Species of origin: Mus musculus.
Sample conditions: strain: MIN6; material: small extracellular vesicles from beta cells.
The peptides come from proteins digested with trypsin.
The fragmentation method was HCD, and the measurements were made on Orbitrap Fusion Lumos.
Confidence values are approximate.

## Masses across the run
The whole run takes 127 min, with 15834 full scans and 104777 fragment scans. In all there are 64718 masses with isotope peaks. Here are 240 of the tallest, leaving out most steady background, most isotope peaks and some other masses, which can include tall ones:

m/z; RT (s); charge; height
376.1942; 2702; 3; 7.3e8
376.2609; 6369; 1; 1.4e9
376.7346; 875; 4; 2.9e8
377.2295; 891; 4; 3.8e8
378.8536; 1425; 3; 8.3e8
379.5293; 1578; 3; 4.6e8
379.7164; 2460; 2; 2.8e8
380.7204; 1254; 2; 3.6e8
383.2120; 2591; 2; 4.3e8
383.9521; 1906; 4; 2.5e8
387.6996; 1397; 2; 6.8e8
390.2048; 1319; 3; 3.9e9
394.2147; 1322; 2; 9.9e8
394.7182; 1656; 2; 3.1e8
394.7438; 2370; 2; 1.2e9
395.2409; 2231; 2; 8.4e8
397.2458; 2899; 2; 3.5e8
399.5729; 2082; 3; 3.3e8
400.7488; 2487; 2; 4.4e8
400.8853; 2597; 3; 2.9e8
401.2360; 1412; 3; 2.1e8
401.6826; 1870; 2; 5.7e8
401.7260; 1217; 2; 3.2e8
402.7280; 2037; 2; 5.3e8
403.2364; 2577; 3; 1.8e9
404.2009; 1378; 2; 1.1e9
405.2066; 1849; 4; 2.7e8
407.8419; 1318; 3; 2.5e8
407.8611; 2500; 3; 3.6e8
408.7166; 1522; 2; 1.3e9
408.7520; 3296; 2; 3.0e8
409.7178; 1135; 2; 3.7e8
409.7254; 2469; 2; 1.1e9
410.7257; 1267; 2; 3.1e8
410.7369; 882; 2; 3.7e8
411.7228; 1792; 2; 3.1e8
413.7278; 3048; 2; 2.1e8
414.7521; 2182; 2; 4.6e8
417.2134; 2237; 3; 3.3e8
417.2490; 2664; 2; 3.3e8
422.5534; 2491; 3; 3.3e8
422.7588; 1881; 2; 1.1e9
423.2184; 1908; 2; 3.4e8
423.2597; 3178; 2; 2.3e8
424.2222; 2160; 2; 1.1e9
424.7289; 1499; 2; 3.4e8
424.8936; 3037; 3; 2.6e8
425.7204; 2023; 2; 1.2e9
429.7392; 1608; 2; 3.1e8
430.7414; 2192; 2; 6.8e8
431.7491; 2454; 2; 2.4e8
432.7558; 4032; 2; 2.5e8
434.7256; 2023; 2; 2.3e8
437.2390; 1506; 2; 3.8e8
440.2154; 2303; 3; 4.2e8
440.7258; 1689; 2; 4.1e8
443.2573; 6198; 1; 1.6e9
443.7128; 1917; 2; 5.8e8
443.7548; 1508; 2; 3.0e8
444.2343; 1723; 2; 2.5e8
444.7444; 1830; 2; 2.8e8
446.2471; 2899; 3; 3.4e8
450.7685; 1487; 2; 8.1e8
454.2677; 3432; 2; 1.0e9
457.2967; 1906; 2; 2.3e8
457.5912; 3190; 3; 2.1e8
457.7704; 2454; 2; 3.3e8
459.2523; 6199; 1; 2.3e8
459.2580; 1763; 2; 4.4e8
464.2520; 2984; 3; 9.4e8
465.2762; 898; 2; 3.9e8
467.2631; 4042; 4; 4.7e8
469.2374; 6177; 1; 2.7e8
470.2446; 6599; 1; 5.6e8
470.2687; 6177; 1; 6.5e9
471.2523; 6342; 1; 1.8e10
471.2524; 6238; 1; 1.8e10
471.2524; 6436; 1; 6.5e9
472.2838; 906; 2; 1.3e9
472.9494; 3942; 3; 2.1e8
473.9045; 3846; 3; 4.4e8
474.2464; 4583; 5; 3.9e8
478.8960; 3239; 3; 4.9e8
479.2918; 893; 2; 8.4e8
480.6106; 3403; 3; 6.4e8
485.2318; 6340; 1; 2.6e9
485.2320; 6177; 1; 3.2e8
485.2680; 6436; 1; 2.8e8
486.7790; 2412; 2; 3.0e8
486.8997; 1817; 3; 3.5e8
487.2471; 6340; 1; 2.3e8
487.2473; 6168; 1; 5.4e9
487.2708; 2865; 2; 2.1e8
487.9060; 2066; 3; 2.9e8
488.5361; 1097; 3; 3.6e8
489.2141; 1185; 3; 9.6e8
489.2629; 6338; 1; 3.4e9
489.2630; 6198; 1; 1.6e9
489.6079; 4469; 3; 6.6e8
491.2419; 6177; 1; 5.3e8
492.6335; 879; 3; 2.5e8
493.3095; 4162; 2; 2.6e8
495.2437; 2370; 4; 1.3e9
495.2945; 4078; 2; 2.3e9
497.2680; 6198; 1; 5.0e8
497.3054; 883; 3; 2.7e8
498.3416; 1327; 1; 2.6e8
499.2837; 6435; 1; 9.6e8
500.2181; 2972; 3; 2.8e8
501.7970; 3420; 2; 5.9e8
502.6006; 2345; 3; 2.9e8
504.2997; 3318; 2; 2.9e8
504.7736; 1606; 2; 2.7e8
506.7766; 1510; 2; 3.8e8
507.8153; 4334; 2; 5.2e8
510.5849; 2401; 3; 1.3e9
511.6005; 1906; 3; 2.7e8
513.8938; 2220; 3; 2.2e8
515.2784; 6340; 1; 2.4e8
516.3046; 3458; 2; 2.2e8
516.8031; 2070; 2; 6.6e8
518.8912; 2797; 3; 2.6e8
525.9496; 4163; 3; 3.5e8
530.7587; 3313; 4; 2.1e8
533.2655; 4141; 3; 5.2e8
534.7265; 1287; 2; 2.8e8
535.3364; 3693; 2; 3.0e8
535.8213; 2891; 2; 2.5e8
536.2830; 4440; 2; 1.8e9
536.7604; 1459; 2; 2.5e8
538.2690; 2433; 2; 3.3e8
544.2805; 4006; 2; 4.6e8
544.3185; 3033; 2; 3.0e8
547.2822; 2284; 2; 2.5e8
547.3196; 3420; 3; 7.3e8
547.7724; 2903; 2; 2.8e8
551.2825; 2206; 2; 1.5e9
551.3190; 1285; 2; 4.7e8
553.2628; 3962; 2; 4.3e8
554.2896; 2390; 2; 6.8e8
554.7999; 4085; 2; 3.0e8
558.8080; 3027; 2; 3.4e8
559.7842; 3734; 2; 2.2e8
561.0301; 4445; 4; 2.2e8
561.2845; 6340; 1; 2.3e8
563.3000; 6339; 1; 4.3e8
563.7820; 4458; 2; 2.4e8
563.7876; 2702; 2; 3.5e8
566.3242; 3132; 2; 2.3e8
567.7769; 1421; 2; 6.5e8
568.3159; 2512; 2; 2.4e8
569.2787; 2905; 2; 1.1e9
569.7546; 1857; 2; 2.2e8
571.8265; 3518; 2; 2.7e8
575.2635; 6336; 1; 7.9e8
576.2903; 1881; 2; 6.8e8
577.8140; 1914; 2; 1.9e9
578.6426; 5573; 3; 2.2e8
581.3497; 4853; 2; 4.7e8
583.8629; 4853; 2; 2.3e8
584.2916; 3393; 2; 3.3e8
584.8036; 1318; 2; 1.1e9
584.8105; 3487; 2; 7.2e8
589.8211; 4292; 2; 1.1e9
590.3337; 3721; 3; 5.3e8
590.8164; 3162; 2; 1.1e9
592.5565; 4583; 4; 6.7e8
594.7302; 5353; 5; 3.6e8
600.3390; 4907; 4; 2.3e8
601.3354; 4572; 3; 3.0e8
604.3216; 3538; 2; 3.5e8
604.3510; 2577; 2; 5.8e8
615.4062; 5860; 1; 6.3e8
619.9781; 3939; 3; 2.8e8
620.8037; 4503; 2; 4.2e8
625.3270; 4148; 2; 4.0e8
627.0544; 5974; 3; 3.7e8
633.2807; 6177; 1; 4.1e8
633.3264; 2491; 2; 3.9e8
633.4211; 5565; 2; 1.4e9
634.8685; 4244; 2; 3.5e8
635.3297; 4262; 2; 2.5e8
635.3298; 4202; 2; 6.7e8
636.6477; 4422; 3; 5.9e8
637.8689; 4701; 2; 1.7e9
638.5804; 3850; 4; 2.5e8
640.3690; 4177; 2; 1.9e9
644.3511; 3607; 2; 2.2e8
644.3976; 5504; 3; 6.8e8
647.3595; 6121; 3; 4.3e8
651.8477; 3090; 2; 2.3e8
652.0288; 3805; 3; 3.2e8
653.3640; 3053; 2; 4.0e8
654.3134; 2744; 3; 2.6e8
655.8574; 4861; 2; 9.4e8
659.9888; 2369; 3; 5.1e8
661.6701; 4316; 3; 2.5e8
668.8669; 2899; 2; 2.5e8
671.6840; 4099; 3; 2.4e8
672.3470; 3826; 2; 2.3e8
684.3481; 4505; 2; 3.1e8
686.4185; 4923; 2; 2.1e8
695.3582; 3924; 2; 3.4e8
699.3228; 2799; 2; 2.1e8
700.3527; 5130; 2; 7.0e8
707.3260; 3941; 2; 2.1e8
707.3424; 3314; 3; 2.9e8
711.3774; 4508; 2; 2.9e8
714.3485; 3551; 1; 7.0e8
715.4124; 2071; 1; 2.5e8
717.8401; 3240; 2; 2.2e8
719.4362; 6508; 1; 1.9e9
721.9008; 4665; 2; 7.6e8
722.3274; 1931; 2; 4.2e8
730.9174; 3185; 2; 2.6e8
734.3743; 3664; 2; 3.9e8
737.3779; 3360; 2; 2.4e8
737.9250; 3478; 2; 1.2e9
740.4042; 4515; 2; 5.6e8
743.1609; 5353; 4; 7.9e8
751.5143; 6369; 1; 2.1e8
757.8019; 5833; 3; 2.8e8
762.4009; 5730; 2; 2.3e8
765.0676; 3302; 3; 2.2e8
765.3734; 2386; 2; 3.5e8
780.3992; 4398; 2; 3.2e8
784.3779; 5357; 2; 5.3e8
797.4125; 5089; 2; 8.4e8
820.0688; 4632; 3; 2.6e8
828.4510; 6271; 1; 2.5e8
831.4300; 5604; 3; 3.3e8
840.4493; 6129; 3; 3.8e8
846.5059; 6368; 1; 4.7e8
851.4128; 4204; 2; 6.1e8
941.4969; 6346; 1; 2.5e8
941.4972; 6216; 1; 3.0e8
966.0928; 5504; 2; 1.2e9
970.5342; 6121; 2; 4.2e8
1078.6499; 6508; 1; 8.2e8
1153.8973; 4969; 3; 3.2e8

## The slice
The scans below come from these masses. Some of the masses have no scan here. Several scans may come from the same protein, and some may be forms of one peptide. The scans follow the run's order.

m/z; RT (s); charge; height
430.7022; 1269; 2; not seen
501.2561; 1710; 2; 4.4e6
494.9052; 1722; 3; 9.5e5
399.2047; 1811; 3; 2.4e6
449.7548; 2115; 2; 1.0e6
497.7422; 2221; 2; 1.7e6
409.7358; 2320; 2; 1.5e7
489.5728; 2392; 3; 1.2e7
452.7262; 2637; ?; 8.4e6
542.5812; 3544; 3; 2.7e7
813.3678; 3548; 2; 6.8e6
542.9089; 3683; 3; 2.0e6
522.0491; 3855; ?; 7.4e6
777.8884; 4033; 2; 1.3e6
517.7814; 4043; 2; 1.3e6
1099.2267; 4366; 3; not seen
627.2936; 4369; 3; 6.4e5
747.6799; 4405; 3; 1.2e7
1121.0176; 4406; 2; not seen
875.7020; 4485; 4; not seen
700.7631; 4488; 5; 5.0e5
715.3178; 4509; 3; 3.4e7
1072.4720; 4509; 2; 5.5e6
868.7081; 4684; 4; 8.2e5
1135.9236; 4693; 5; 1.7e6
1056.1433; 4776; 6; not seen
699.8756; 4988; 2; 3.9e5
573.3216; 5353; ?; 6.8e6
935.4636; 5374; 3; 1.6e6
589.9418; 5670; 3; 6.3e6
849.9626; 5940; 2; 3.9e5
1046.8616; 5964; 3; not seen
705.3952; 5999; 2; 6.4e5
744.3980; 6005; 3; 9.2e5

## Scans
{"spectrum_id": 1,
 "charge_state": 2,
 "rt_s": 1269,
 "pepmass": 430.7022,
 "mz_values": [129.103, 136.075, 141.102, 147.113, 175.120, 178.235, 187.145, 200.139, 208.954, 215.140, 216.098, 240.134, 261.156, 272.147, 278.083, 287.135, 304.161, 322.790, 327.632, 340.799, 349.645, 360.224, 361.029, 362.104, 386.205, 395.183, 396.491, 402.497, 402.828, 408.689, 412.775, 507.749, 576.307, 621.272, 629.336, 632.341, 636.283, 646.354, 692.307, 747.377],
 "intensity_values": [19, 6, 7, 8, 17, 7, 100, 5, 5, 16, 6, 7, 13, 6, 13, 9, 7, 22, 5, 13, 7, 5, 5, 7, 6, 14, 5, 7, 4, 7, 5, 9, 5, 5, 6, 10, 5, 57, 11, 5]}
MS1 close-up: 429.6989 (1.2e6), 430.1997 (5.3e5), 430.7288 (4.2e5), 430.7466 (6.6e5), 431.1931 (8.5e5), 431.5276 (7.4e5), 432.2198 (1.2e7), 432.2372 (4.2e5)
Peptide candidates: unassigned

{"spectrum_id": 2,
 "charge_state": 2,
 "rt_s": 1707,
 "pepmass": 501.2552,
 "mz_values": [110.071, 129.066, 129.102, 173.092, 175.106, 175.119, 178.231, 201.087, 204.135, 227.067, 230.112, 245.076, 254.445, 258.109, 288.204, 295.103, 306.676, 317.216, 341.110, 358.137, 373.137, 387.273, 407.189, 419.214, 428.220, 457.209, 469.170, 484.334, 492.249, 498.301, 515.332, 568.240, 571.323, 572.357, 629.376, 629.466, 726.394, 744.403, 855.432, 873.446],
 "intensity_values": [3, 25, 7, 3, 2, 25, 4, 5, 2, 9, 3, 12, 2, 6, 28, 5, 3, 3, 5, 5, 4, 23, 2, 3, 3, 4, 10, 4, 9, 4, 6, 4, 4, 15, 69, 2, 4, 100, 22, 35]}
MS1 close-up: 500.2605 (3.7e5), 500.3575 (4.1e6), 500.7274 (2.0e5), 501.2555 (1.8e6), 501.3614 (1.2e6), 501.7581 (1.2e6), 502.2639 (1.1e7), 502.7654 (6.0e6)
Peptide candidates:
  GAEDGGQVLR 0.99
Assigned peaks: 744.40 -> y7; 629.38 -> y6; 873.45 -> y8; 288.20 -> y2; 129.07 -> b2; 175.12 -> y1; 387.27 -> y3; 855.43 -> y8-H2O; 572.36 -> y5; 245.08 -> int ED; 469.17 -> b6-H2O; 227.07 -> int ED-H2O; 492.25 -> precursor-H2O++; 258.11 -> b3; 515.33 -> y4; 358.14 -> int DGGQ; 201.09 -> int AE; 373.14 -> b4; 498.30 -> y4-NH3; 726.39 -> y7-H2O; 428.22 -> y8-H2O++; 230.11 -> a3; 173.09 -> int AE-CO; 306.68 -> y6-NH3++

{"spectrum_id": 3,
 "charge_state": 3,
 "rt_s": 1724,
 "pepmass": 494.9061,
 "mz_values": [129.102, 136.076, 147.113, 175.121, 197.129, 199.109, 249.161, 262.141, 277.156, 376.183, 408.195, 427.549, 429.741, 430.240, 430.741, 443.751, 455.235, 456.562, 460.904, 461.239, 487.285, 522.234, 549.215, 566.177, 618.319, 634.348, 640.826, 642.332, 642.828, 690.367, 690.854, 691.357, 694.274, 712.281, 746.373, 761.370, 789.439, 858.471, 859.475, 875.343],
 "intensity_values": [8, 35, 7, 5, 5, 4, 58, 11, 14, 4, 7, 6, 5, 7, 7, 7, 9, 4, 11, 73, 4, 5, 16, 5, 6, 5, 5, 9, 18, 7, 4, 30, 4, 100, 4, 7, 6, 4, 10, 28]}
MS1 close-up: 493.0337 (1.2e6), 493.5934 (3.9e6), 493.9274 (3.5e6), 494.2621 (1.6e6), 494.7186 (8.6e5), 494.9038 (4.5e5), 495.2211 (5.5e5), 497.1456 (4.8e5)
Peptide candidates: no confident match

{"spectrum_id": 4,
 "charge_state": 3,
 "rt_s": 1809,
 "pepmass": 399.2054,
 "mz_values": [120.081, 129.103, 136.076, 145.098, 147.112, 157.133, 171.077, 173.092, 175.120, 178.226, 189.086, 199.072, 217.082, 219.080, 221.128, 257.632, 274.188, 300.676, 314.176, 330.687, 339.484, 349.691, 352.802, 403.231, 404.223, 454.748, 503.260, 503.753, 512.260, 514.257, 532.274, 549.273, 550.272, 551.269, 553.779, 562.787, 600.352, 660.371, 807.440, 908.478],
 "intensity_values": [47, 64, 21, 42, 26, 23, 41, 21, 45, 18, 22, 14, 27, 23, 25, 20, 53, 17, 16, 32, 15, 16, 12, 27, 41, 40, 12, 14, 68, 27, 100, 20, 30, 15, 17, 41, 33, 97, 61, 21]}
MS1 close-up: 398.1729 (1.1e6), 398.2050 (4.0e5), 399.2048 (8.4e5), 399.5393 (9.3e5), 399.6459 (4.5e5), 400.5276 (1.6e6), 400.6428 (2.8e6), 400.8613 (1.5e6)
Peptide candidates:
  ATDTFKEEVR 0.99
Assigned peaks: 532.27 -> y4; 660.37 -> y5; 512.26 -> y8++; 807.44 -> y6; 274.19 -> y2; 120.08 -> F immonium; 175.12 -> y1; 145.10 -> a2; 404.22 -> y6++; 562.79 -> y9++; 454.75 -> y7++; 330.69 -> y5++; 217.08 -> int TD; 403.23 -> y3; 514.26 -> y4-H2O; 189.09 -> int TD-CO; 173.09 -> b2; 908.48 -> y7; 257.63 -> y4-H2O++; 553.78 -> y9-H2O++; 503.75 -> y8-NH3++; 199.07 -> int TD-H2O; 503.26 -> y8-H2O++

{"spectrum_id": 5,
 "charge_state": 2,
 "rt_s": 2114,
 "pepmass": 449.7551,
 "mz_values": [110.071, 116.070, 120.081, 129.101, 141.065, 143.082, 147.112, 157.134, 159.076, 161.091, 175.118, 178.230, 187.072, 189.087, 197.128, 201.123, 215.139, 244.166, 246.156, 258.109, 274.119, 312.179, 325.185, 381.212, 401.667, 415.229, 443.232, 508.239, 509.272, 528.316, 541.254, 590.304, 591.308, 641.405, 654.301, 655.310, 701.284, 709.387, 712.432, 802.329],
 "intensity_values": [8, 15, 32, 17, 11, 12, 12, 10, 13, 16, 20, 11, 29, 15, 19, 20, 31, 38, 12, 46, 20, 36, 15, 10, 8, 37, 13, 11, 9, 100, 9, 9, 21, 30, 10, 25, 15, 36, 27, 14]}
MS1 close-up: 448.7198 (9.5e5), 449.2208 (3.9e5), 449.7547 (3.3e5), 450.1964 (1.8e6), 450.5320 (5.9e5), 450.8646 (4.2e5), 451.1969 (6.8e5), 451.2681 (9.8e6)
Peptide candidates:
  ADAILGNPK 0.99
Assigned peaks: 528.32 -> y5; 258.11 -> b3; 244.17 -> y2; 415.23 -> y4; 641.41 -> y6; 187.07 -> b2; 712.43 -> y7; 129.10 -> y1-H2O; 159.08 -> a2; 147.11 -> y1

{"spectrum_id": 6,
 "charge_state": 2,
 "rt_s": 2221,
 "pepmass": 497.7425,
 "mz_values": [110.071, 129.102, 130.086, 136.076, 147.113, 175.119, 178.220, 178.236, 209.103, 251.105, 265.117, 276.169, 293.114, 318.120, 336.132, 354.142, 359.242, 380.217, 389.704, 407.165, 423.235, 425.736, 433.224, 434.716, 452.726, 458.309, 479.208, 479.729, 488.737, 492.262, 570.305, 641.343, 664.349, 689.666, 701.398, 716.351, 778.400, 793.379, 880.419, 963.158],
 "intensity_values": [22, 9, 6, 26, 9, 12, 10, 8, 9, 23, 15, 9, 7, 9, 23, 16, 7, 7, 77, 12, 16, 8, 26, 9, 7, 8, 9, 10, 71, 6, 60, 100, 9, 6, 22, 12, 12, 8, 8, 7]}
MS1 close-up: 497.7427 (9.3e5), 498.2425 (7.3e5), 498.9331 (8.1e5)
Peptide candidates:
  ESHAFFTR 0.99
Assigned peaks: 641.34 -> y5; 389.70 -> y6++; 488.74 -> precursor-H2O++; 570.31 -> y4; 433.22 -> y7++; 336.13 -> b3-H2O; 110.07 -> H immonium; 354.14 -> b3; 423.24 -> y3; 778.40 -> y6; 175.12 -> y1; 407.17 -> b4-H2O; 209.10 -> int HA; 276.17 -> y2

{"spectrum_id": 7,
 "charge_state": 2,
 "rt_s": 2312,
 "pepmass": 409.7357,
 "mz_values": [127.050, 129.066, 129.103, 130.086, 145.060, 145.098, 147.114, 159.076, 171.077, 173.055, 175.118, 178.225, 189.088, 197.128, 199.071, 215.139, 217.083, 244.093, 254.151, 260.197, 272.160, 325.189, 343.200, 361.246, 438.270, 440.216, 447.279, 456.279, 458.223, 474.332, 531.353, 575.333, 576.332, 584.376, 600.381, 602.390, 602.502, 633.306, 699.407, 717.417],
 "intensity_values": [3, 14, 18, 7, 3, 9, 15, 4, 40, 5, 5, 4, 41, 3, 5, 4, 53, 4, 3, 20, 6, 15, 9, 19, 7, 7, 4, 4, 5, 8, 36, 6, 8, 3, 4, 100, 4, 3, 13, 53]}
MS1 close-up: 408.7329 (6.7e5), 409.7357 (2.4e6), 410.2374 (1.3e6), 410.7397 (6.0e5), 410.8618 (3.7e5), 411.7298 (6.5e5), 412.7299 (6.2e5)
Peptide candidates:
  TDAGLTLK 0.99
Assigned peaks: 602.39 -> y6; 217.08 -> b2; 717.42 -> y7; 189.09 -> a2; 531.35 -> y5; 260.20 -> y2; 361.25 -> y3; 129.10 -> y1-H2O; 147.11 -> y1; 129.07 -> int AG; 699.41 -> y7-H2O; 343.20 -> int AGLT; 474.33 -> y4; 440.22 -> b5-H2O; 130.09 -> y1-NH3; 272.16 -> int GLT; 458.22 -> b5; 199.07 -> b2-H2O; 215.14 -> int LT; 244.09 -> int DAG; 254.15 -> int GLT-H2O; 197.13 -> int LT-H2O; 584.38 -> y6-H2O

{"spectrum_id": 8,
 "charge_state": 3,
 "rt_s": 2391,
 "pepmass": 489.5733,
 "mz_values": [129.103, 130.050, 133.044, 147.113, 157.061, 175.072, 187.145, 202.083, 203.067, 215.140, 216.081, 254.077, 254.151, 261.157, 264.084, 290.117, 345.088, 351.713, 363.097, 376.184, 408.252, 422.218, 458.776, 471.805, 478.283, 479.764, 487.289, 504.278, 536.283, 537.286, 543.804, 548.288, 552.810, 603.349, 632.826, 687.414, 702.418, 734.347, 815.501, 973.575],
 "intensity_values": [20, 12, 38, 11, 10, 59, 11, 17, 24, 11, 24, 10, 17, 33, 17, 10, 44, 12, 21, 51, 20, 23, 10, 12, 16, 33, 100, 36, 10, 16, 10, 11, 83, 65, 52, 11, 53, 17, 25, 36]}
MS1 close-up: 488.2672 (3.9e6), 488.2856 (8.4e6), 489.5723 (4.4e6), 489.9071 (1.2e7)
Peptide candidates:
  DSC(cam)MGTLVVKN(deam)GGK 0.99
Assigned peaks: 487.29 -> y10++; 552.81 -> y11++; 603.35 -> y6; 175.07 -> a2; 702.42 -> y7; 632.83 -> y12++; 376.18 -> y4; 345.09 -> b3-H2O; 133.04 -> C(cam) immonium; 973.58 -> y10; 504.28 -> y5; 261.16 -> y3; 815.50 -> y8; 203.07 -> b2; 422.22 -> y12+++; 363.10 -> b3; 129.10 -> y1-H2O; 408.25 -> y8++; 478.28 -> y10-H2O++; 351.71 -> y7++; 215.14 -> int TL; 147.11 -> y1; 187.15 -> int TL-CO; 290.12 -> int MGT; 458.78 -> y9++; 543.80 -> y11-H2O++

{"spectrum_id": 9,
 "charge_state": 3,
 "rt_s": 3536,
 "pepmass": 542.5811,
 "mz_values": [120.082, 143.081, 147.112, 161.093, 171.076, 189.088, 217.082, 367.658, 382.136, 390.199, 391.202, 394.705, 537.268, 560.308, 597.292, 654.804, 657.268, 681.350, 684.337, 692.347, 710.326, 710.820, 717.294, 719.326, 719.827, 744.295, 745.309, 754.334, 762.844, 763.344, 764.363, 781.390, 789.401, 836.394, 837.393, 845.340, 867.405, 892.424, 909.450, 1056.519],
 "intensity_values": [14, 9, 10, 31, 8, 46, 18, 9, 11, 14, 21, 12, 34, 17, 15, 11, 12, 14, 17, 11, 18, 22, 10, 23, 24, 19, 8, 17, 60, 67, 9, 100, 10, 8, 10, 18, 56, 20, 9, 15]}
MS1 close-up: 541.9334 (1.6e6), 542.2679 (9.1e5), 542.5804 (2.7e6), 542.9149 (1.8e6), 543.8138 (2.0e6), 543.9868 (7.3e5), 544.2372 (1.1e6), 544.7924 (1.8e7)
Peptide candidates:
  TSEDHFQPFFNEK 0.99
Assigned peaks: 781.39 -> y6; 763.34 -> y12++ iso1; 762.84 -> y12++; 189.09 -> b2; 537.27 -> y4; 161.09 -> a2; 719.83 -> y11++ iso1; 719.33 -> y11++; 710.82 -> y11-NH3++; 391.20 -> y6++; 892.42 -> y7-NH3; 710.33 -> y11-H2O++; 845.34 -> b7; 217.08 -> int SE; 684.34 -> y5; 754.33 -> y12-NH3++; 597.29 -> y9++; 1056.52 -> y8; 120.08 -> F immonium; 390.20 -> y3; 654.80 -> y10++; 382.14 -> int EDH; 147.11 -> y1; 909.45 -> y7; 764.36 -> y6-NH3; 171.08 -> b2-H2O

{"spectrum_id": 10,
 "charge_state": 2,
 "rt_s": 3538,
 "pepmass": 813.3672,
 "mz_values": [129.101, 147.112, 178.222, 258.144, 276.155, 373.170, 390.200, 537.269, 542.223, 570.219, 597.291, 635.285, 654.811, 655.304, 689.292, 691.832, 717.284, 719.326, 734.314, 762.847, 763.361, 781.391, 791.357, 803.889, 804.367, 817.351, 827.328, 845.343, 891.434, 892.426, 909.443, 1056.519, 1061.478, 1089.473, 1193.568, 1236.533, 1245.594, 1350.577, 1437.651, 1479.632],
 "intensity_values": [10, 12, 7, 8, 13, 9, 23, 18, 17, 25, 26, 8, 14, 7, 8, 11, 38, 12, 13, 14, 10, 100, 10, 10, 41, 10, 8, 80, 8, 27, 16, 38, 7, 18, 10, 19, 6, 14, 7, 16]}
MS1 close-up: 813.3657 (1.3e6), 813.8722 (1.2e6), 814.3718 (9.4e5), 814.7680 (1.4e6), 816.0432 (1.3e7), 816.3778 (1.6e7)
The same neutral mass as scan 9, at another charge and at about the same time. Shared peaks include that scan's y4, y6, y7, y8, y9++, y10++, y11++ and y12++.
Peptide candidates:
  TSEDHFQPFFNEK 0.99
Assigned peaks: 781.39 -> y6; 845.34 -> b7; 804.37 -> precursor-H2O++; 717.28 -> b6; 1056.52 -> y8; 892.43 -> y7-NH3; 597.29 -> y9++; 570.22 -> b5; 390.20 -> y3; 1236.53 -> b10; 1089.47 -> b9; 537.27 -> y4; 542.22 -> a5; 909.44 -> y7; 1479.63 -> b12; 1350.58 -> b11; 762.85 -> y12++; 654.81 -> y10++; 276.16 -> y2; 719.33 -> y11++; 147.11 -> y1; 129.10 -> y1-H2O; 1193.57 -> y9; 817.35 -> a7; 373.17 -> y3-NH3; 635.29 -> int PFFNE; 891.43 -> y7-H2O; 258.14 -> y2-H2O; 689.29 -> a6; 827.33 -> b7-H2O; 1061.48 -> a9; 1437.65 -> y11

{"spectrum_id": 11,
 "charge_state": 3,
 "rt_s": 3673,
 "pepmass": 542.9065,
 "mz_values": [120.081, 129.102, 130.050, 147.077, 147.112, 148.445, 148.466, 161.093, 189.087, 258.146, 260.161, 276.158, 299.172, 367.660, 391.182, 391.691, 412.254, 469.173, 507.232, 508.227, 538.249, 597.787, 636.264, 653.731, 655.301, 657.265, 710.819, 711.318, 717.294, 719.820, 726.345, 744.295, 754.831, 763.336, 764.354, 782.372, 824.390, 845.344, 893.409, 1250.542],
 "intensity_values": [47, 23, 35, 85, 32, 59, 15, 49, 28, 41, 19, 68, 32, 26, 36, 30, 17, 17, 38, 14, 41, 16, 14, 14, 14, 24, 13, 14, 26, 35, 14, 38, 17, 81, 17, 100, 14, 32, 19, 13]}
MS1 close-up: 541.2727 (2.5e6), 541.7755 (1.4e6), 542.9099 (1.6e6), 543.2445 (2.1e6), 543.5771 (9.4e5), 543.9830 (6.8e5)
Compared with scan 9, the neutral mass is about 0.98 Da heavier. Recurring here: that scan's b2, b7 and y1. Shifted by that mass, divided by the ion's charge: that scan's y3 to 391.18, y4 to 538.25, y6 to 782.37, y6++ to 391.69, y9++ to 597.79.
Peptide candidates:
  TSEDHFQPFFN(deam)EK 0.99
Assigned peaks: 782.37 -> y6; 763.34 -> y12++; 276.16 -> y2; 161.09 -> a2; 120.08 -> F immonium; 258.15 -> y2-H2O; 538.25 -> y4; 391.18 -> y3; 719.82 -> y11++; 845.34 -> b7; 147.11 -> y1; 391.69 -> y6++; 189.09 -> b2; 717.29 -> b6; 129.10 -> y1-H2O; 893.41 -> y7-NH3; 764.35 -> y6-H2O; 754.83 -> y12-NH3++; 469.17 -> int SEDH; 597.79 -> y9++; 711.32 -> y11-NH3++; 655.30 -> y10++; 710.82 -> y11-H2O++

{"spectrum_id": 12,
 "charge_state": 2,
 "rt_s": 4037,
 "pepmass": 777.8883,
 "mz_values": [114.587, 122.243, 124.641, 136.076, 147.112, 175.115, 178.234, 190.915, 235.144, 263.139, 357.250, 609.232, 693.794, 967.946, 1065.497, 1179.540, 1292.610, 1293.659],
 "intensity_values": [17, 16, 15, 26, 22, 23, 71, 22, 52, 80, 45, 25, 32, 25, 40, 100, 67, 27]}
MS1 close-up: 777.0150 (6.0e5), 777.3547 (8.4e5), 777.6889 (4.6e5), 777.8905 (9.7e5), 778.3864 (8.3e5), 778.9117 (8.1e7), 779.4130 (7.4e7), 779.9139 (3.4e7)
Peptide candidates:
  YVLNTC(cam)GQDFPLK 0.90
Assigned peaks: 1179.54 -> y10; 263.14 -> b2; 1292.61 -> y11; 235.14 -> a2; 357.25 -> y3; 1065.50 -> y9; 136.08 -> Y immonium; 147.11 -> y1

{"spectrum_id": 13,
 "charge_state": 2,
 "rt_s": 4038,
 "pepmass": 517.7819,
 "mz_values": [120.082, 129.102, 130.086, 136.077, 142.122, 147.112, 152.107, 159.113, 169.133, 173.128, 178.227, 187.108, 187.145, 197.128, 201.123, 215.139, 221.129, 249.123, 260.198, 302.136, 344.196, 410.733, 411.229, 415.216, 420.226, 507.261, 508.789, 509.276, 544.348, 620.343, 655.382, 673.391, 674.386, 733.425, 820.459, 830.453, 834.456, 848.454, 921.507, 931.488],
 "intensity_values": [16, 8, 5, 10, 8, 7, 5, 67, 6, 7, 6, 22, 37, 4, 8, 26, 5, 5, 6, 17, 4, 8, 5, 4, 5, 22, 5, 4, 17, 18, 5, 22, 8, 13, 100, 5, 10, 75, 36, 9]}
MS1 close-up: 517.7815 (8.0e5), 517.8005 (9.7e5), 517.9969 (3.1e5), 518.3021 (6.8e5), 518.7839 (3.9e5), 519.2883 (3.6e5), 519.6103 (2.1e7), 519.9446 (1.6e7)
Peptide candidates:
  SVDLISWSK 0.99
Assigned peaks: 848.45 -> y7; 159.11 -> a2; 187.11 -> b2; 507.26 -> y4; 620.34 -> y5; 302.14 -> b3; 733.43 -> y6; 129.10 -> y1-H2O; 201.12 -> int IS; 147.11 -> y1; 173.13 -> int IS-CO; 130.09 -> y1-NH3; 830.45 -> y7-H2O; 420.23 -> y3; 509.28 -> precursor-NH3++; 415.22 -> b4

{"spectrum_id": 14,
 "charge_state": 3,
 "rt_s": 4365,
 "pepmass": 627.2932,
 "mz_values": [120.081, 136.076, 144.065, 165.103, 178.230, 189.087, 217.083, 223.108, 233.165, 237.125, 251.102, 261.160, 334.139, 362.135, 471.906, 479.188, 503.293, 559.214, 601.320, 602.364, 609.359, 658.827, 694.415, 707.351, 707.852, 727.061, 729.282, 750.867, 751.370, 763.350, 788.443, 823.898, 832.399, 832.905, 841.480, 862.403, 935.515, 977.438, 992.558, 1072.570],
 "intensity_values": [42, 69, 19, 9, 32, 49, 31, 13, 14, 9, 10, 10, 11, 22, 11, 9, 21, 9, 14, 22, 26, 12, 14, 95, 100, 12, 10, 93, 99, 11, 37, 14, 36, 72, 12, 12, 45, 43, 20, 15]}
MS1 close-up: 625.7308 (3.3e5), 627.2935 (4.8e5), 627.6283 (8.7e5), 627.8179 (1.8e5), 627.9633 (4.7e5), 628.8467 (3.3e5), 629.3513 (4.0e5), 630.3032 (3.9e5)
Peptide candidates:
  DTYSPDEHFWVTLNR 0.99
Assigned peaks: 707.85 -> y11++ iso1; 751.37 -> y12++ iso1; 707.35 -> y11++; 750.87 -> y12++; 832.91 -> y13++ iso1; 136.08 -> Y immonium; 189.09 -> a2; 935.52 -> y7; 120.08 -> F immonium; 788.44 -> y6; 832.40 -> y13++; 217.08 -> b2; 602.36 -> y5; 362.14 -> b3-H2O; 503.29 -> y4; 1072.57 -> y8; 223.11 -> int YS-CO; 658.83 -> y10++; 251.10 -> int YS; 479.19 -> int PDEH

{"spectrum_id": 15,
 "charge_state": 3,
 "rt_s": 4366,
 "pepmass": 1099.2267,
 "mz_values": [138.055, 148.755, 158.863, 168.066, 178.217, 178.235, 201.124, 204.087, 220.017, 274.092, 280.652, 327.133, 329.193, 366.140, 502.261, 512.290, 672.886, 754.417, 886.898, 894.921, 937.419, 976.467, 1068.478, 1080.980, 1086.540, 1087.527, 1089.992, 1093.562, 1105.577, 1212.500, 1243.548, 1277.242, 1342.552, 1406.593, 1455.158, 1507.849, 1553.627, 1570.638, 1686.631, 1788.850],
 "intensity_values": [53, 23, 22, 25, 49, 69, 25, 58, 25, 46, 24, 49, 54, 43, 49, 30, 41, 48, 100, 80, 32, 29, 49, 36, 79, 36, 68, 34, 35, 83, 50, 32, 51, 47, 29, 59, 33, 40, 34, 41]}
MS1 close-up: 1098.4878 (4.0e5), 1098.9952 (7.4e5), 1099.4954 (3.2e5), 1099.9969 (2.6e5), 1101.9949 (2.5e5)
Peptide candidates:
  SIGIQKPVGHVDIYPN(deam)GGTFQPGC(cam)NIGEAIR 0.25
  SIGIQKPVGHVDIYPN(deam)GGTFQPGC(cam)NIGEALR 0.25
  other 0.50
Assigned peaks under the best match: 894.92 -> y17++; 1086.54 -> y10; 1507.85 -> b14; 327.13 -> int PN(deam)GG; 754.42 -> b14++; 1788.85 -> y17; 672.89 -> b13++; 1105.58 -> b21++; 1093.56 -> precursor-NH3+++; 976.47 -> y18++; 201.12 -> b2

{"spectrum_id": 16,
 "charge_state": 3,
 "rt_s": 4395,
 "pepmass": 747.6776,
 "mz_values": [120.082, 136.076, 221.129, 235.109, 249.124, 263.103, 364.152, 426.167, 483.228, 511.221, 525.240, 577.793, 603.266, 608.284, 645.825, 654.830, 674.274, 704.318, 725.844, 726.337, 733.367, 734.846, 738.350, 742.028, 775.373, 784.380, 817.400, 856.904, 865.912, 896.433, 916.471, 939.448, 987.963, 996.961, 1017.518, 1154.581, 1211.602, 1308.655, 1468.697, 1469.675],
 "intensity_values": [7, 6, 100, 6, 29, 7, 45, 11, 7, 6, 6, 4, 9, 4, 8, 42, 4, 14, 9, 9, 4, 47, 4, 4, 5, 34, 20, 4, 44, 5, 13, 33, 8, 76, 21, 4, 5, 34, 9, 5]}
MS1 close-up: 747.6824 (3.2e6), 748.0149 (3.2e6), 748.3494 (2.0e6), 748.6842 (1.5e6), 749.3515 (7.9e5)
Peptide candidates:
  TFDFYVC(cam)PGHTVLTGC(cam)GGPR 0.75
  other 0.25
Assigned peaks: 221.13 -> a2; 996.96 -> y18++; 734.85 -> y14++; 364.15 -> b3; 865.91 -> y16++; 654.83 -> y13++; 1308.66 -> y13; 784.38 -> y15++; 939.45 -> y17++; 249.12 -> b2; 1017.52 -> y10; 817.40 -> y8; 704.32 -> y7; 916.47 -> y9; 426.17 -> int DFY; 725.84 -> y14-H2O++; 726.34 -> y14-NH3++; 1468.70 -> y14; 603.27 -> y6; 645.83 -> y13-H2O++; 987.96 -> y18-H2O++; 120.08 -> F immonium; 263.10 -> int FD; 483.23 -> a4; 136.08 -> Y immonium; 511.22 -> b4; 525.24 -> int DFYV; 235.11 -> int FD-CO; 775.37 -> y15-H2O++; 1211.60 -> y12; 1154.58 -> y11; 856.90 -> y16-H2O++; 577.79 -> y11++

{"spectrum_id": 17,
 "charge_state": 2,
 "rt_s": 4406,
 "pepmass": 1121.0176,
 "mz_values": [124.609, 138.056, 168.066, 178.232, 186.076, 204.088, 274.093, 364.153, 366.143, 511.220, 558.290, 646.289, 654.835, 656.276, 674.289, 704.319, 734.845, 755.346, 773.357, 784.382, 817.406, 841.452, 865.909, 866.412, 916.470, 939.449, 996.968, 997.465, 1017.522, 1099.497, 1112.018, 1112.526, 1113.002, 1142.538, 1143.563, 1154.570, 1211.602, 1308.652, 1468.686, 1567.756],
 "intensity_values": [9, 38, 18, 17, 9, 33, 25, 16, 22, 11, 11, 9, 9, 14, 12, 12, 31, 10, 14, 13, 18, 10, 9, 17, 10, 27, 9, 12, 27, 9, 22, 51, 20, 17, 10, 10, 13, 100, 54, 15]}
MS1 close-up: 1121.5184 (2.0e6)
Peptide candidates:
  TFDFYVC(cam)PGHTVLTGC(cam)GGPR 0.75
  other 0.25
Assigned peaks: 1308.65 -> y13; 1468.69 -> y14; 1112.53 -> precursor-NH3++; 734.85 -> y14++; 1017.52 -> y10; 939.45 -> y17++; 1112.02 -> precursor-H2O++; 817.41 -> y8; 866.41 -> y16++ iso1; 364.15 -> b3; 1567.76 -> y15; 656.28 -> b5-H2O; 773.36 -> b6; 1211.60 -> y12; 784.38 -> y15++; 674.29 -> b5; 997.47 -> y18++ iso1; 704.32 -> y7; 511.22 -> b4; 1154.57 -> y11; 755.35 -> b6-H2O; 916.47 -> y9; 654.84 -> y13++; 865.91 -> y16++; 646.29 -> a5; 996.97 -> y18++

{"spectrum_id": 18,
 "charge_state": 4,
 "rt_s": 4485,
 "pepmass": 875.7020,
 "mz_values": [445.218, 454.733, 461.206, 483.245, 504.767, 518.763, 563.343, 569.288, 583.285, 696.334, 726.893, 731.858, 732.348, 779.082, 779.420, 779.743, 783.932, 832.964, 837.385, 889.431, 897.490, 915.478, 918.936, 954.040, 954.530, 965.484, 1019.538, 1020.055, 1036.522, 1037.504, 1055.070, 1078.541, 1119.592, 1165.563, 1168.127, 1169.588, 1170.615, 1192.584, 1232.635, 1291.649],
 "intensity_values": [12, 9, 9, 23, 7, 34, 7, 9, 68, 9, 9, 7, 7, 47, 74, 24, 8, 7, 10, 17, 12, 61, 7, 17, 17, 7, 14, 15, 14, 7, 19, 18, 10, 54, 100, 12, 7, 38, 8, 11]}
Peptide candidates:
  ARVHVSEEGAEPEAMLEVLGPKPALPAGTEDTAK 0.90
Assigned peaks: 1168.13 -> y23++; 779.42 -> b7; 583.29 -> b11++; 1165.56 -> b11; 779.08 -> y23+++; 518.76 -> b10++; 483.25 -> b9++; 1055.07 -> y21++; 889.43 -> y9; 954.04 -> y19++; 1036.52 -> b10; 897.49 -> y18++; 445.22 -> y9++; 1119.59 -> y22++; 454.73 -> b8++; 696.33 -> b13++; 726.89 -> y15++; 1232.64 -> y24++; 563.34 -> b5; 965.48 -> b9; 731.86 -> b14++; 1170.62 -> y12; 832.96 -> y17++

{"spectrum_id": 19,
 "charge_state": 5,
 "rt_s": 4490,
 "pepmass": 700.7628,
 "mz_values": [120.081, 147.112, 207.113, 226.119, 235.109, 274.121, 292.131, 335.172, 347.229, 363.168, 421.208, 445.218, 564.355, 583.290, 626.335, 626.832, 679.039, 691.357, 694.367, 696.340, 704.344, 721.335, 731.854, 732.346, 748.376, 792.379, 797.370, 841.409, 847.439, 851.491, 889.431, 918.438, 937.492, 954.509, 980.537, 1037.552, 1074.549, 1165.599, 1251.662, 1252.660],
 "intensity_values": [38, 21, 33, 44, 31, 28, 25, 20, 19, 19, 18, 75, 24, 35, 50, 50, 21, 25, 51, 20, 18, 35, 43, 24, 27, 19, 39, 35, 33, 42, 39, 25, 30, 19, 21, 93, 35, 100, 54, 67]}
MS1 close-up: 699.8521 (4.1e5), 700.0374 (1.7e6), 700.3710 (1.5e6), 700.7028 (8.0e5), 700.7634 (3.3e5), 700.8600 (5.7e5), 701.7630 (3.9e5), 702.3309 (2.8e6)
The same neutral mass as scan 18, in a different charge state and at about the same time. Shared peaks include that scan's b11++, b13++, b14++, y9 and y9++.
Peptide candidates:
  ARVHVSEEGAEPEAMLEVLGPKPALPAGTEDTAK 0.90
Assigned peaks: 1165.60 -> b22++; 445.22 -> y9++; 226.12 -> int PAG; 731.85 -> b14++; 797.37 -> b15++; 889.43 -> y9; 721.34 -> y7; 583.29 -> b11++; 918.44 -> b17++; 147.11 -> y1; 696.34 -> b13++; 792.38 -> y8

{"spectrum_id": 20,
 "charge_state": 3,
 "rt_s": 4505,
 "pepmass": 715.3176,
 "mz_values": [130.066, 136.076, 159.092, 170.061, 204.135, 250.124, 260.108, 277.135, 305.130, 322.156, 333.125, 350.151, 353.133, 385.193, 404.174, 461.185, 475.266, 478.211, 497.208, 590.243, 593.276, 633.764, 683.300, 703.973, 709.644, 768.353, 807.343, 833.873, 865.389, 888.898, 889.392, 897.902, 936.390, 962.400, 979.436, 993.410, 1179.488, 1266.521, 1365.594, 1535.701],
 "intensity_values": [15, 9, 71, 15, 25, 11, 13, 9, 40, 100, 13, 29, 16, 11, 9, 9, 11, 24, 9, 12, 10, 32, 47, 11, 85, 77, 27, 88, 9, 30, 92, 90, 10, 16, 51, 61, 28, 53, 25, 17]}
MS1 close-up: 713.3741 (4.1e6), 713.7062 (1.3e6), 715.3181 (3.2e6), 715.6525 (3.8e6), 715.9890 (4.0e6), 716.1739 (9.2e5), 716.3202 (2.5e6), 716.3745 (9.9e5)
Peptide candidates:
  WYQMGIVSWGEGC(cam)DRDGK 0.99
Assigned peaks: 322.16 -> a2; 889.39 -> y16-NH3++; 897.90 -> y16++; 833.87 -> y15++; 709.64 -> precursor-NH3+++; 768.35 -> y14++; 159.09 -> W immonium; 993.41 -> y9; 1266.52 -> y11; 979.44 -> y17++; 683.30 -> y12++; 633.76 -> y11++; 888.90 -> y16-H2O++; 350.15 -> b2; 1179.49 -> y10; 807.34 -> y7; 1365.59 -> y12; 204.14 -> y2; 478.21 -> b3; 1535.70 -> y14; 962.40 -> b16-NH3++; 260.11 -> int QM; 590.24 -> y10++; 475.27 -> y4; 936.39 -> y8; 136.08 -> Y immonium; 404.17 -> y7++; 461.19 -> b3-NH3; 497.21 -> y9++

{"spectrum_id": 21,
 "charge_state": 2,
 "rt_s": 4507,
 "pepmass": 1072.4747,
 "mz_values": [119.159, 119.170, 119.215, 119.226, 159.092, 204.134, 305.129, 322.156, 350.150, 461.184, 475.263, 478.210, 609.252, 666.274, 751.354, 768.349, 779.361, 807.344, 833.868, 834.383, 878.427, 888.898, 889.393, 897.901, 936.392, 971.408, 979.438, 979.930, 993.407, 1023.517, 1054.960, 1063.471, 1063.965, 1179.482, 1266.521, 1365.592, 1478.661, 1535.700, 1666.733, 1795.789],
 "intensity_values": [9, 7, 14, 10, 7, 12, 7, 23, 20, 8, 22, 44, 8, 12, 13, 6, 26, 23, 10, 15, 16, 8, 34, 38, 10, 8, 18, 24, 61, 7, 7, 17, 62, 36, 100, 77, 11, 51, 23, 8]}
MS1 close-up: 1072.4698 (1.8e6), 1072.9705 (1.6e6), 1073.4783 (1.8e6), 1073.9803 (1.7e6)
Same neutral mass as scan 20, in a different charge state and at about the same time. The peaks in common include scan 20's y10, y11, y12, y14, y14++, y15++, y16++ and y17++.
Peptide candidates:
  WYQMGIVSWGEGC(cam)DRDGK 0.99
Assigned peaks: 1266.52 -> y11; 1365.59 -> y12; 1063.97 -> precursor-NH3++; 993.41 -> y9; 1535.70 -> y14; 478.21 -> b3; 897.90 -> y16++; 1179.48 -> y10; 889.39 -> y16-NH3++; 779.36 -> b6; 322.16 -> a2; 807.34 -> y7; 1666.73 -> y15; 475.26 -> y4; 350.15 -> b2; 979.44 -> y17++; 1063.47 -> precursor-H2O++; 878.43 -> b7; 204.13 -> y2; 666.27 -> b5; 1478.66 -> y13; 833.87 -> y15++; 936.39 -> y8; 609.25 -> b4; 888.90 -> y16-H2O++; 461.18 -> b3-NH3; 159.09 -> W immonium; 768.35 -> y14++

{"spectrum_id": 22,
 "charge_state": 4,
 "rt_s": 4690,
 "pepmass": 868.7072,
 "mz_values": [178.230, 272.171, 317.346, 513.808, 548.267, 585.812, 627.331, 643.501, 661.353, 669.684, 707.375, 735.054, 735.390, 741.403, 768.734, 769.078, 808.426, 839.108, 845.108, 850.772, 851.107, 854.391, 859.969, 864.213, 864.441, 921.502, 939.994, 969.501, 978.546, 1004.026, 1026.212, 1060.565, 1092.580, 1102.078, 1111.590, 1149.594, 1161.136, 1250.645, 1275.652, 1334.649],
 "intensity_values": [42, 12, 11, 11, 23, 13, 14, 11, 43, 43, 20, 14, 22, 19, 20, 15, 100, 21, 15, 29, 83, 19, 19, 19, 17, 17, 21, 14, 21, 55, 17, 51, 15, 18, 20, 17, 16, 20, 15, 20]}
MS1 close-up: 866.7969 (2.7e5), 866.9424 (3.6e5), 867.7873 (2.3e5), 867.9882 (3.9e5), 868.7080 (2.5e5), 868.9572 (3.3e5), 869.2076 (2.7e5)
Peptide candidates:
  GFQHLLHTLNQPNHQLQLTTGNGLFINESAK with an M+1 precursor 0.90
Assigned peaks: 808.43 -> y7; 851.11 -> b23+++ iso1; 1004.03 -> b17++; 1060.57 -> b18++; 669.68 -> b17+++; 661.35 -> y6; 850.77 -> b23+++; 548.27 -> y5; 939.99 -> b16++; 1334.65 -> y13-NH3; 1250.65 -> y12; 707.38 -> b18+++; 864.21 -> precursor-NH3++++; 1102.08 -> b19-H2O++; 921.50 -> y8; 1149.59 -> y11; 1092.58 -> y10; 1275.65 -> b23++

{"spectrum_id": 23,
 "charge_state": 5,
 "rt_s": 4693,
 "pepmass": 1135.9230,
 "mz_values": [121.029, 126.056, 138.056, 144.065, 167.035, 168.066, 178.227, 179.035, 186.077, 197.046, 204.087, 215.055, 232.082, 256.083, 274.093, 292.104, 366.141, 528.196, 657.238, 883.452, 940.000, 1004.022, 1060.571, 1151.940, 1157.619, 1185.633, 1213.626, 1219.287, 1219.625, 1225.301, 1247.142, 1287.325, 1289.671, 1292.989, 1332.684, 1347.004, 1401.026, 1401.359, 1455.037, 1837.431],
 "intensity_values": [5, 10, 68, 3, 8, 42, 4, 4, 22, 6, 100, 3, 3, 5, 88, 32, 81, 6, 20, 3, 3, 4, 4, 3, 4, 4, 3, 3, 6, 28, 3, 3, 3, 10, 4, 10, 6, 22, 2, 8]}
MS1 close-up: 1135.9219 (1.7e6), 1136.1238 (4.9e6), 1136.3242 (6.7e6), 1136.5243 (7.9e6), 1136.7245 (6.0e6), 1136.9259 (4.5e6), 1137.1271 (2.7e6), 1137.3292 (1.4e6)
Peptide candidates:
  GFQHLLHTLNQPNHQLQLTTGNGLFIN(HexNAc4Hex5NeuAc2)ESAK 0.90
Assigned peaks: 204.09 -> HexNAc oxonium; 274.09 -> NeuAc-H2O oxonium; 366.14 -> HexHexNAc oxonium; 138.06 -> HexNAc fragment oxonium; 168.07 -> HexNAc-2H2O oxonium; 292.10 -> NeuAc oxonium; 1225.30 -> Y1+++; 1401.36 -> Y4+++ iso1; 186.08 -> HexNAc-H2O oxonium; 657.24 -> HexHexNAcNeuAc oxonium; 1292.99 -> Y2+++; 1347.00 -> Y3+++; 1837.43 -> Y1++; 528.20 -> Hex2HexNAc oxonium; 1401.03 -> Y4+++; 1060.57 -> b18++; 1004.02 -> b17++; 1157.62 -> Y0+++; 144.07 -> HexNAc fragment oxonium; 1289.67 -> b11; 883.45 -> b15++; 1247.14 -> b22++; 940.00 -> b16++; 1455.04 -> Y5+++

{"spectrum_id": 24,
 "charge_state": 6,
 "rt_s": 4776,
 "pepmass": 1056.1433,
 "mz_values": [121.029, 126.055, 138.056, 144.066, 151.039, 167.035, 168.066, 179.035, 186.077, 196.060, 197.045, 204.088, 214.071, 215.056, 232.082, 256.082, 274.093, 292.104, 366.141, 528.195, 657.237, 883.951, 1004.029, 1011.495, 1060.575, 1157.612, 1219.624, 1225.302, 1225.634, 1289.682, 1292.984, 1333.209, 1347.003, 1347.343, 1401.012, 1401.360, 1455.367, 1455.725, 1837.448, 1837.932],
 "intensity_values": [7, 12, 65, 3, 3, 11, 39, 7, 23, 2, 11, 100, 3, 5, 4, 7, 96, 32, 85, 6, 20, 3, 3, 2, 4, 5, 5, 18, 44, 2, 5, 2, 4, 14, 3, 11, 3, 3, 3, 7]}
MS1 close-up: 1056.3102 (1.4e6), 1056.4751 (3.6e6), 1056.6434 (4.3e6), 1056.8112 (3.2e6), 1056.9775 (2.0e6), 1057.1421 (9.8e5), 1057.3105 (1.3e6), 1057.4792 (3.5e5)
Peptide candidates: not identified

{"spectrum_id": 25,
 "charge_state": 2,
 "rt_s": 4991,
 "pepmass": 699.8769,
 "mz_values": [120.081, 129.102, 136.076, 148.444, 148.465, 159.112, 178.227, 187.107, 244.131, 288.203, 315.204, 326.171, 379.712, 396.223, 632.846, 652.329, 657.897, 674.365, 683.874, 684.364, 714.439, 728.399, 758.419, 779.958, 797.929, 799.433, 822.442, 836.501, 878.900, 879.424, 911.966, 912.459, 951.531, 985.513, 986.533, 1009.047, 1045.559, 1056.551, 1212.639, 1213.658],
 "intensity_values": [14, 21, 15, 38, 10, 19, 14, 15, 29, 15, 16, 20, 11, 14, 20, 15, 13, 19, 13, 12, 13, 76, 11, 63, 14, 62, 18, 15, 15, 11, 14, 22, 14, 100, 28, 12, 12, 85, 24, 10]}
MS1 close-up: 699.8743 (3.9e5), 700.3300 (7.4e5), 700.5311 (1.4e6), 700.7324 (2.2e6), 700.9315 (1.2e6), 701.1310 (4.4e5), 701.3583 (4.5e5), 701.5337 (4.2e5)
Peptide candidates:
  SVGVAWAPLDDLR 0.99
Assigned peaks: 985.51 -> y8; 1056.55 -> y9; 728.40 -> y6; 799.43 -> y7; 244.13 -> b3; 1212.64 -> y11; 326.17 -> int PLD; 159.11 -> a2; 187.11 -> b2; 288.20 -> y2; 396.22 -> b5-H2O

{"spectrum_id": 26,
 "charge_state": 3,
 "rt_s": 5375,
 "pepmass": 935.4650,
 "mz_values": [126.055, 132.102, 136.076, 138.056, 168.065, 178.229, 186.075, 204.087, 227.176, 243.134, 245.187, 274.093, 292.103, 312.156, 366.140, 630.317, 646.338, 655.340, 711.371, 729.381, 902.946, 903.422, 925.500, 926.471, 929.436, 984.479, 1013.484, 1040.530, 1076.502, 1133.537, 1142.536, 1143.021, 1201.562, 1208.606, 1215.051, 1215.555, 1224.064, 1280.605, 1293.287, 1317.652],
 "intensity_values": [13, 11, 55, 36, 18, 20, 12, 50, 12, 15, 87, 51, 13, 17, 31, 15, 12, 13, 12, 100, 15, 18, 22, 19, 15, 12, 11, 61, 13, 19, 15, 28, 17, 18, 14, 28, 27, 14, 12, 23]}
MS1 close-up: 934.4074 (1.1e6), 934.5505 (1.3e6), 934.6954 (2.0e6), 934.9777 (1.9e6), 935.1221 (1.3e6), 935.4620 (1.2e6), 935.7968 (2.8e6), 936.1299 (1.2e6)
Peptide candidates:
  IEGSDKVPVDPATYGQFYGGDSYIIL 0.99
Assigned peaks: 729.38 -> b7; 245.19 -> y2; 1040.53 -> b10; 136.08 -> Y immonium; 1215.56 -> b23-NH3++; 1224.06 -> b23++; 925.50 -> b9; 1133.54 -> b22-H2O++; 1208.61 -> b12; 312.16 -> int PVD; 1142.54 -> b22++; 243.13 -> b2; 630.32 -> b6; 902.95 -> b17++; 1280.61 -> b24++; 1215.05 -> b23-H2O++; 655.34 -> b13++; 711.37 -> b7-H2O; 646.34 -> b13-H2O++; 227.18 -> y2-H2O; 984.48 -> b18++; 132.10 -> y1

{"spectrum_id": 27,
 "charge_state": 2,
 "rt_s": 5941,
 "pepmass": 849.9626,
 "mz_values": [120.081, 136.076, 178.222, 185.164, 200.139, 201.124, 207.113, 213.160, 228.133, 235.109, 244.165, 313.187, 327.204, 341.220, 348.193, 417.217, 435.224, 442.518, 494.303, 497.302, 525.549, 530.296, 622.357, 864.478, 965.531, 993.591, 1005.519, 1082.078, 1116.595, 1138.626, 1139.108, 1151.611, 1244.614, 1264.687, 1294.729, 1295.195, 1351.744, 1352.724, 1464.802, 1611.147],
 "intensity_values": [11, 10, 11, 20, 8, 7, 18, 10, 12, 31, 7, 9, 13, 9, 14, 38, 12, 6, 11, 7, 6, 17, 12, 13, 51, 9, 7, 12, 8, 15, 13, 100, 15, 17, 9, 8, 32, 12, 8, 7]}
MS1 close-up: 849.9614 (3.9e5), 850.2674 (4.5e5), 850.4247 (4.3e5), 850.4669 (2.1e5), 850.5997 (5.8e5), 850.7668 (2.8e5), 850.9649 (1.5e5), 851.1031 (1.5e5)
Peptide candidates:
  AYLSIWTELQAYIK 0.99
Assigned peaks: 1151.61 -> y9; 965.53 -> y8; 417.22 -> b4-H2O; 1351.74 -> y11; 235.11 -> b2; 207.11 -> a2; 530.30 -> b5-H2O; 1264.69 -> y10; 348.19 -> b3; 864.48 -> y7; 622.36 -> y5; 435.22 -> b4; 494.30 -> y4; 136.08 -> Y immonium; 313.19 -> int LQA; 1464.80 -> y12; 201.12 -> int LS

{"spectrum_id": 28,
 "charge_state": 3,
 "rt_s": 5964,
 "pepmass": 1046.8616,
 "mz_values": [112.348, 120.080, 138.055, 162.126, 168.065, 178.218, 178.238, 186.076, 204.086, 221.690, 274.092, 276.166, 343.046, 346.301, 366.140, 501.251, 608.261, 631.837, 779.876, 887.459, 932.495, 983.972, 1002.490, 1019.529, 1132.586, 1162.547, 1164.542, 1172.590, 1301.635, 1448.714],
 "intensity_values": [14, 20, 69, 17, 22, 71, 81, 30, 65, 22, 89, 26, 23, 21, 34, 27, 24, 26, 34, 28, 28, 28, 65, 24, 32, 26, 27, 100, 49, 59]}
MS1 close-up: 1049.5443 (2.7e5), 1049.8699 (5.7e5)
Peptide candidates: no peptide assigned

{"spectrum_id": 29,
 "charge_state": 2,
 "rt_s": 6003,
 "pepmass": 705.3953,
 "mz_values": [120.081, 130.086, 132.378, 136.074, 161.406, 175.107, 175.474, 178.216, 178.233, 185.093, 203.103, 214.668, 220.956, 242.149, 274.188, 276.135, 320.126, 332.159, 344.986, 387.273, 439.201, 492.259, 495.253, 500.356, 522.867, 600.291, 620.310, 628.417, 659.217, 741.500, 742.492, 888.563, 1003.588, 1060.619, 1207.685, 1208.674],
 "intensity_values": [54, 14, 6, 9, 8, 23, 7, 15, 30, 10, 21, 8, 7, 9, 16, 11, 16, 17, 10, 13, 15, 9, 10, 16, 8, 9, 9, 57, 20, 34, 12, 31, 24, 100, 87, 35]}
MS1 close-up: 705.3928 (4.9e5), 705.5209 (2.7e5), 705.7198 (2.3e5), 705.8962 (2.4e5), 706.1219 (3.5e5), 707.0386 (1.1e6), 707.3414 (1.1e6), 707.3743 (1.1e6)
Peptide candidates:
  TTFGDFIQLLVR 0.99
Assigned peaks: 1060.62 -> y9; 1207.69 -> y10; 628.42 -> y5; 120.08 -> F immonium; 741.50 -> y6; 888.56 -> y7; 1003.59 -> y8; 175.11 -> a2; 203.10 -> b2; 332.16 -> b3-H2O; 320.13 -> int FGD; 500.36 -> y4; 274.19 -> y2; 387.27 -> y3; 185.09 -> b2-H2O; 242.15 -> int IQ

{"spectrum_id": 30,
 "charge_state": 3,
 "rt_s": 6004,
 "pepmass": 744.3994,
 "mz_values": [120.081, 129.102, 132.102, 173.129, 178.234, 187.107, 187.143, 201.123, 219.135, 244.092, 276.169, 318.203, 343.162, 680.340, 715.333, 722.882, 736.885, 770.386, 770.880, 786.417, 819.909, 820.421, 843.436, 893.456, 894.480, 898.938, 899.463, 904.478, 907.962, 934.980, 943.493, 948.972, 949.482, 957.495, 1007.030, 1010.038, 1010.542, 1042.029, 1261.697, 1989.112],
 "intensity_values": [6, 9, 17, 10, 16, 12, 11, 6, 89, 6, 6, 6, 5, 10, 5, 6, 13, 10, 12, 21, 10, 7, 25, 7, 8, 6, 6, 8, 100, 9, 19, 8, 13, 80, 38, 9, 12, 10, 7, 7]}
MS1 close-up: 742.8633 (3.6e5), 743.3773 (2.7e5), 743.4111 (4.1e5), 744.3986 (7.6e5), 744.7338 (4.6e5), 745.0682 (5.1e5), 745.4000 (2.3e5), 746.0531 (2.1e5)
Peptide candidates:
  KFPSGTFEQISHLVNEVVSL 0.90
Assigned peaks: 907.96 -> b16++; 219.14 -> y2; 957.50 -> b17++; 1007.03 -> b18++; 843.44 -> b15++; 786.42 -> b14++; 132.10 -> y1; 736.89 -> b13++; 949.48 -> b17-NH3++ iso1; 187.11 -> int VS; 680.34 -> b12++; 1042.03 -> b19-NH3++; 948.97 -> b17-NH3++; 318.20 -> y3; 120.08 -> F immonium; 276.17 -> b2; 244.09 -> int NE; 201.12 -> y2-H2O; 343.16 -> int VNE

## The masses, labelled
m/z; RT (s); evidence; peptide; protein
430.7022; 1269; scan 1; no label; -
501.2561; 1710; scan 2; GAEDGGQVLR; -
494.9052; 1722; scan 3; no label; -
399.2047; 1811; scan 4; ATDTFKEEVR; Gcnt2
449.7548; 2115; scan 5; ADAILGNPK; -
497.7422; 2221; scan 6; ESHAFFTR; Coch
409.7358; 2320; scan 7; TDAGLTLK; -
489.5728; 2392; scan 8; DSC(cam)MGTLVVKN(deam)GGK; -
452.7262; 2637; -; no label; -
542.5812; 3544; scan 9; TSEDHFQPFFNEK; -
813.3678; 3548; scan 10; TSEDHFQPFFNEK; -
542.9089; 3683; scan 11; TSEDHFQPFFN(deam)EK; -
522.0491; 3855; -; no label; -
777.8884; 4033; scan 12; YVLNTC(cam)GQDFPLK; Gcnt2
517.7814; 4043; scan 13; SVDLISWSK; Gcnt2
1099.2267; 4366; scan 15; SIGIQKPVGHVDIYPN(deam)GGTFQPGC(cam)NIGEAIR (only a guess); Lpl, if the peptide is right
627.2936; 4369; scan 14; DTYSPDEHFWVTLNR; Gcnt2
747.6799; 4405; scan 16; TFDFYVC(cam)PGHTVLTGC(cam)GGPR (uncertain); -
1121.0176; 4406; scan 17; TFDFYVC(cam)PGHTVLTGC(cam)GGPR (uncertain); -
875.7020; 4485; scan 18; ARVHVSEEGAEPEAMLEVLGPKPALPAGTEDTAK; -
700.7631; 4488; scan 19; ARVHVSEEGAEPEAMLEVLGPKPALPAGTEDTAK; -
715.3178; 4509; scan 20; WYQMGIVSWGEGC(cam)DRDGK; -
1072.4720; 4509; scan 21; WYQMGIVSWGEGC(cam)DRDGK; -
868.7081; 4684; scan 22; GFQHLLHTLNQPNHQLQLTTGNGLFINESAK with an M+1 precursor; -
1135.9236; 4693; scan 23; GFQHLLHTLNQPNHQLQLTTGNGLFIN(HexNAc4Hex5NeuAc2)ESAK; -
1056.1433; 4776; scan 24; no label; -
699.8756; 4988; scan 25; SVGVAWAPLDDLR; Coch
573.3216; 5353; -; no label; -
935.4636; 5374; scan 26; IEGSDKVPVDPATYGQFYGGDSYIIL; -
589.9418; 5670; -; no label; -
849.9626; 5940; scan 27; AYLSIWTELQAYIK; Cap1
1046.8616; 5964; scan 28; no label; -
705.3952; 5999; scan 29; TTFGDFIQLLVR; -
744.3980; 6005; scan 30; KFPSGTFEQISHLVNEVVSL; -

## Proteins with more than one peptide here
- Scans 4, 12, 13 and 14: 4 peptides of Glucosaminyl (N-acetyl) transferase 2 (I blood group) (Gcnt2, Q6T5E4). These scans cover residues 130-139, 184-196 and 281-304 of its 401 residues.
- Scans 6 and 25: 2 peptides of Cochlin (Coch, Q62507). These scans cover residues 500-512 and 520-527 of its 552 residues.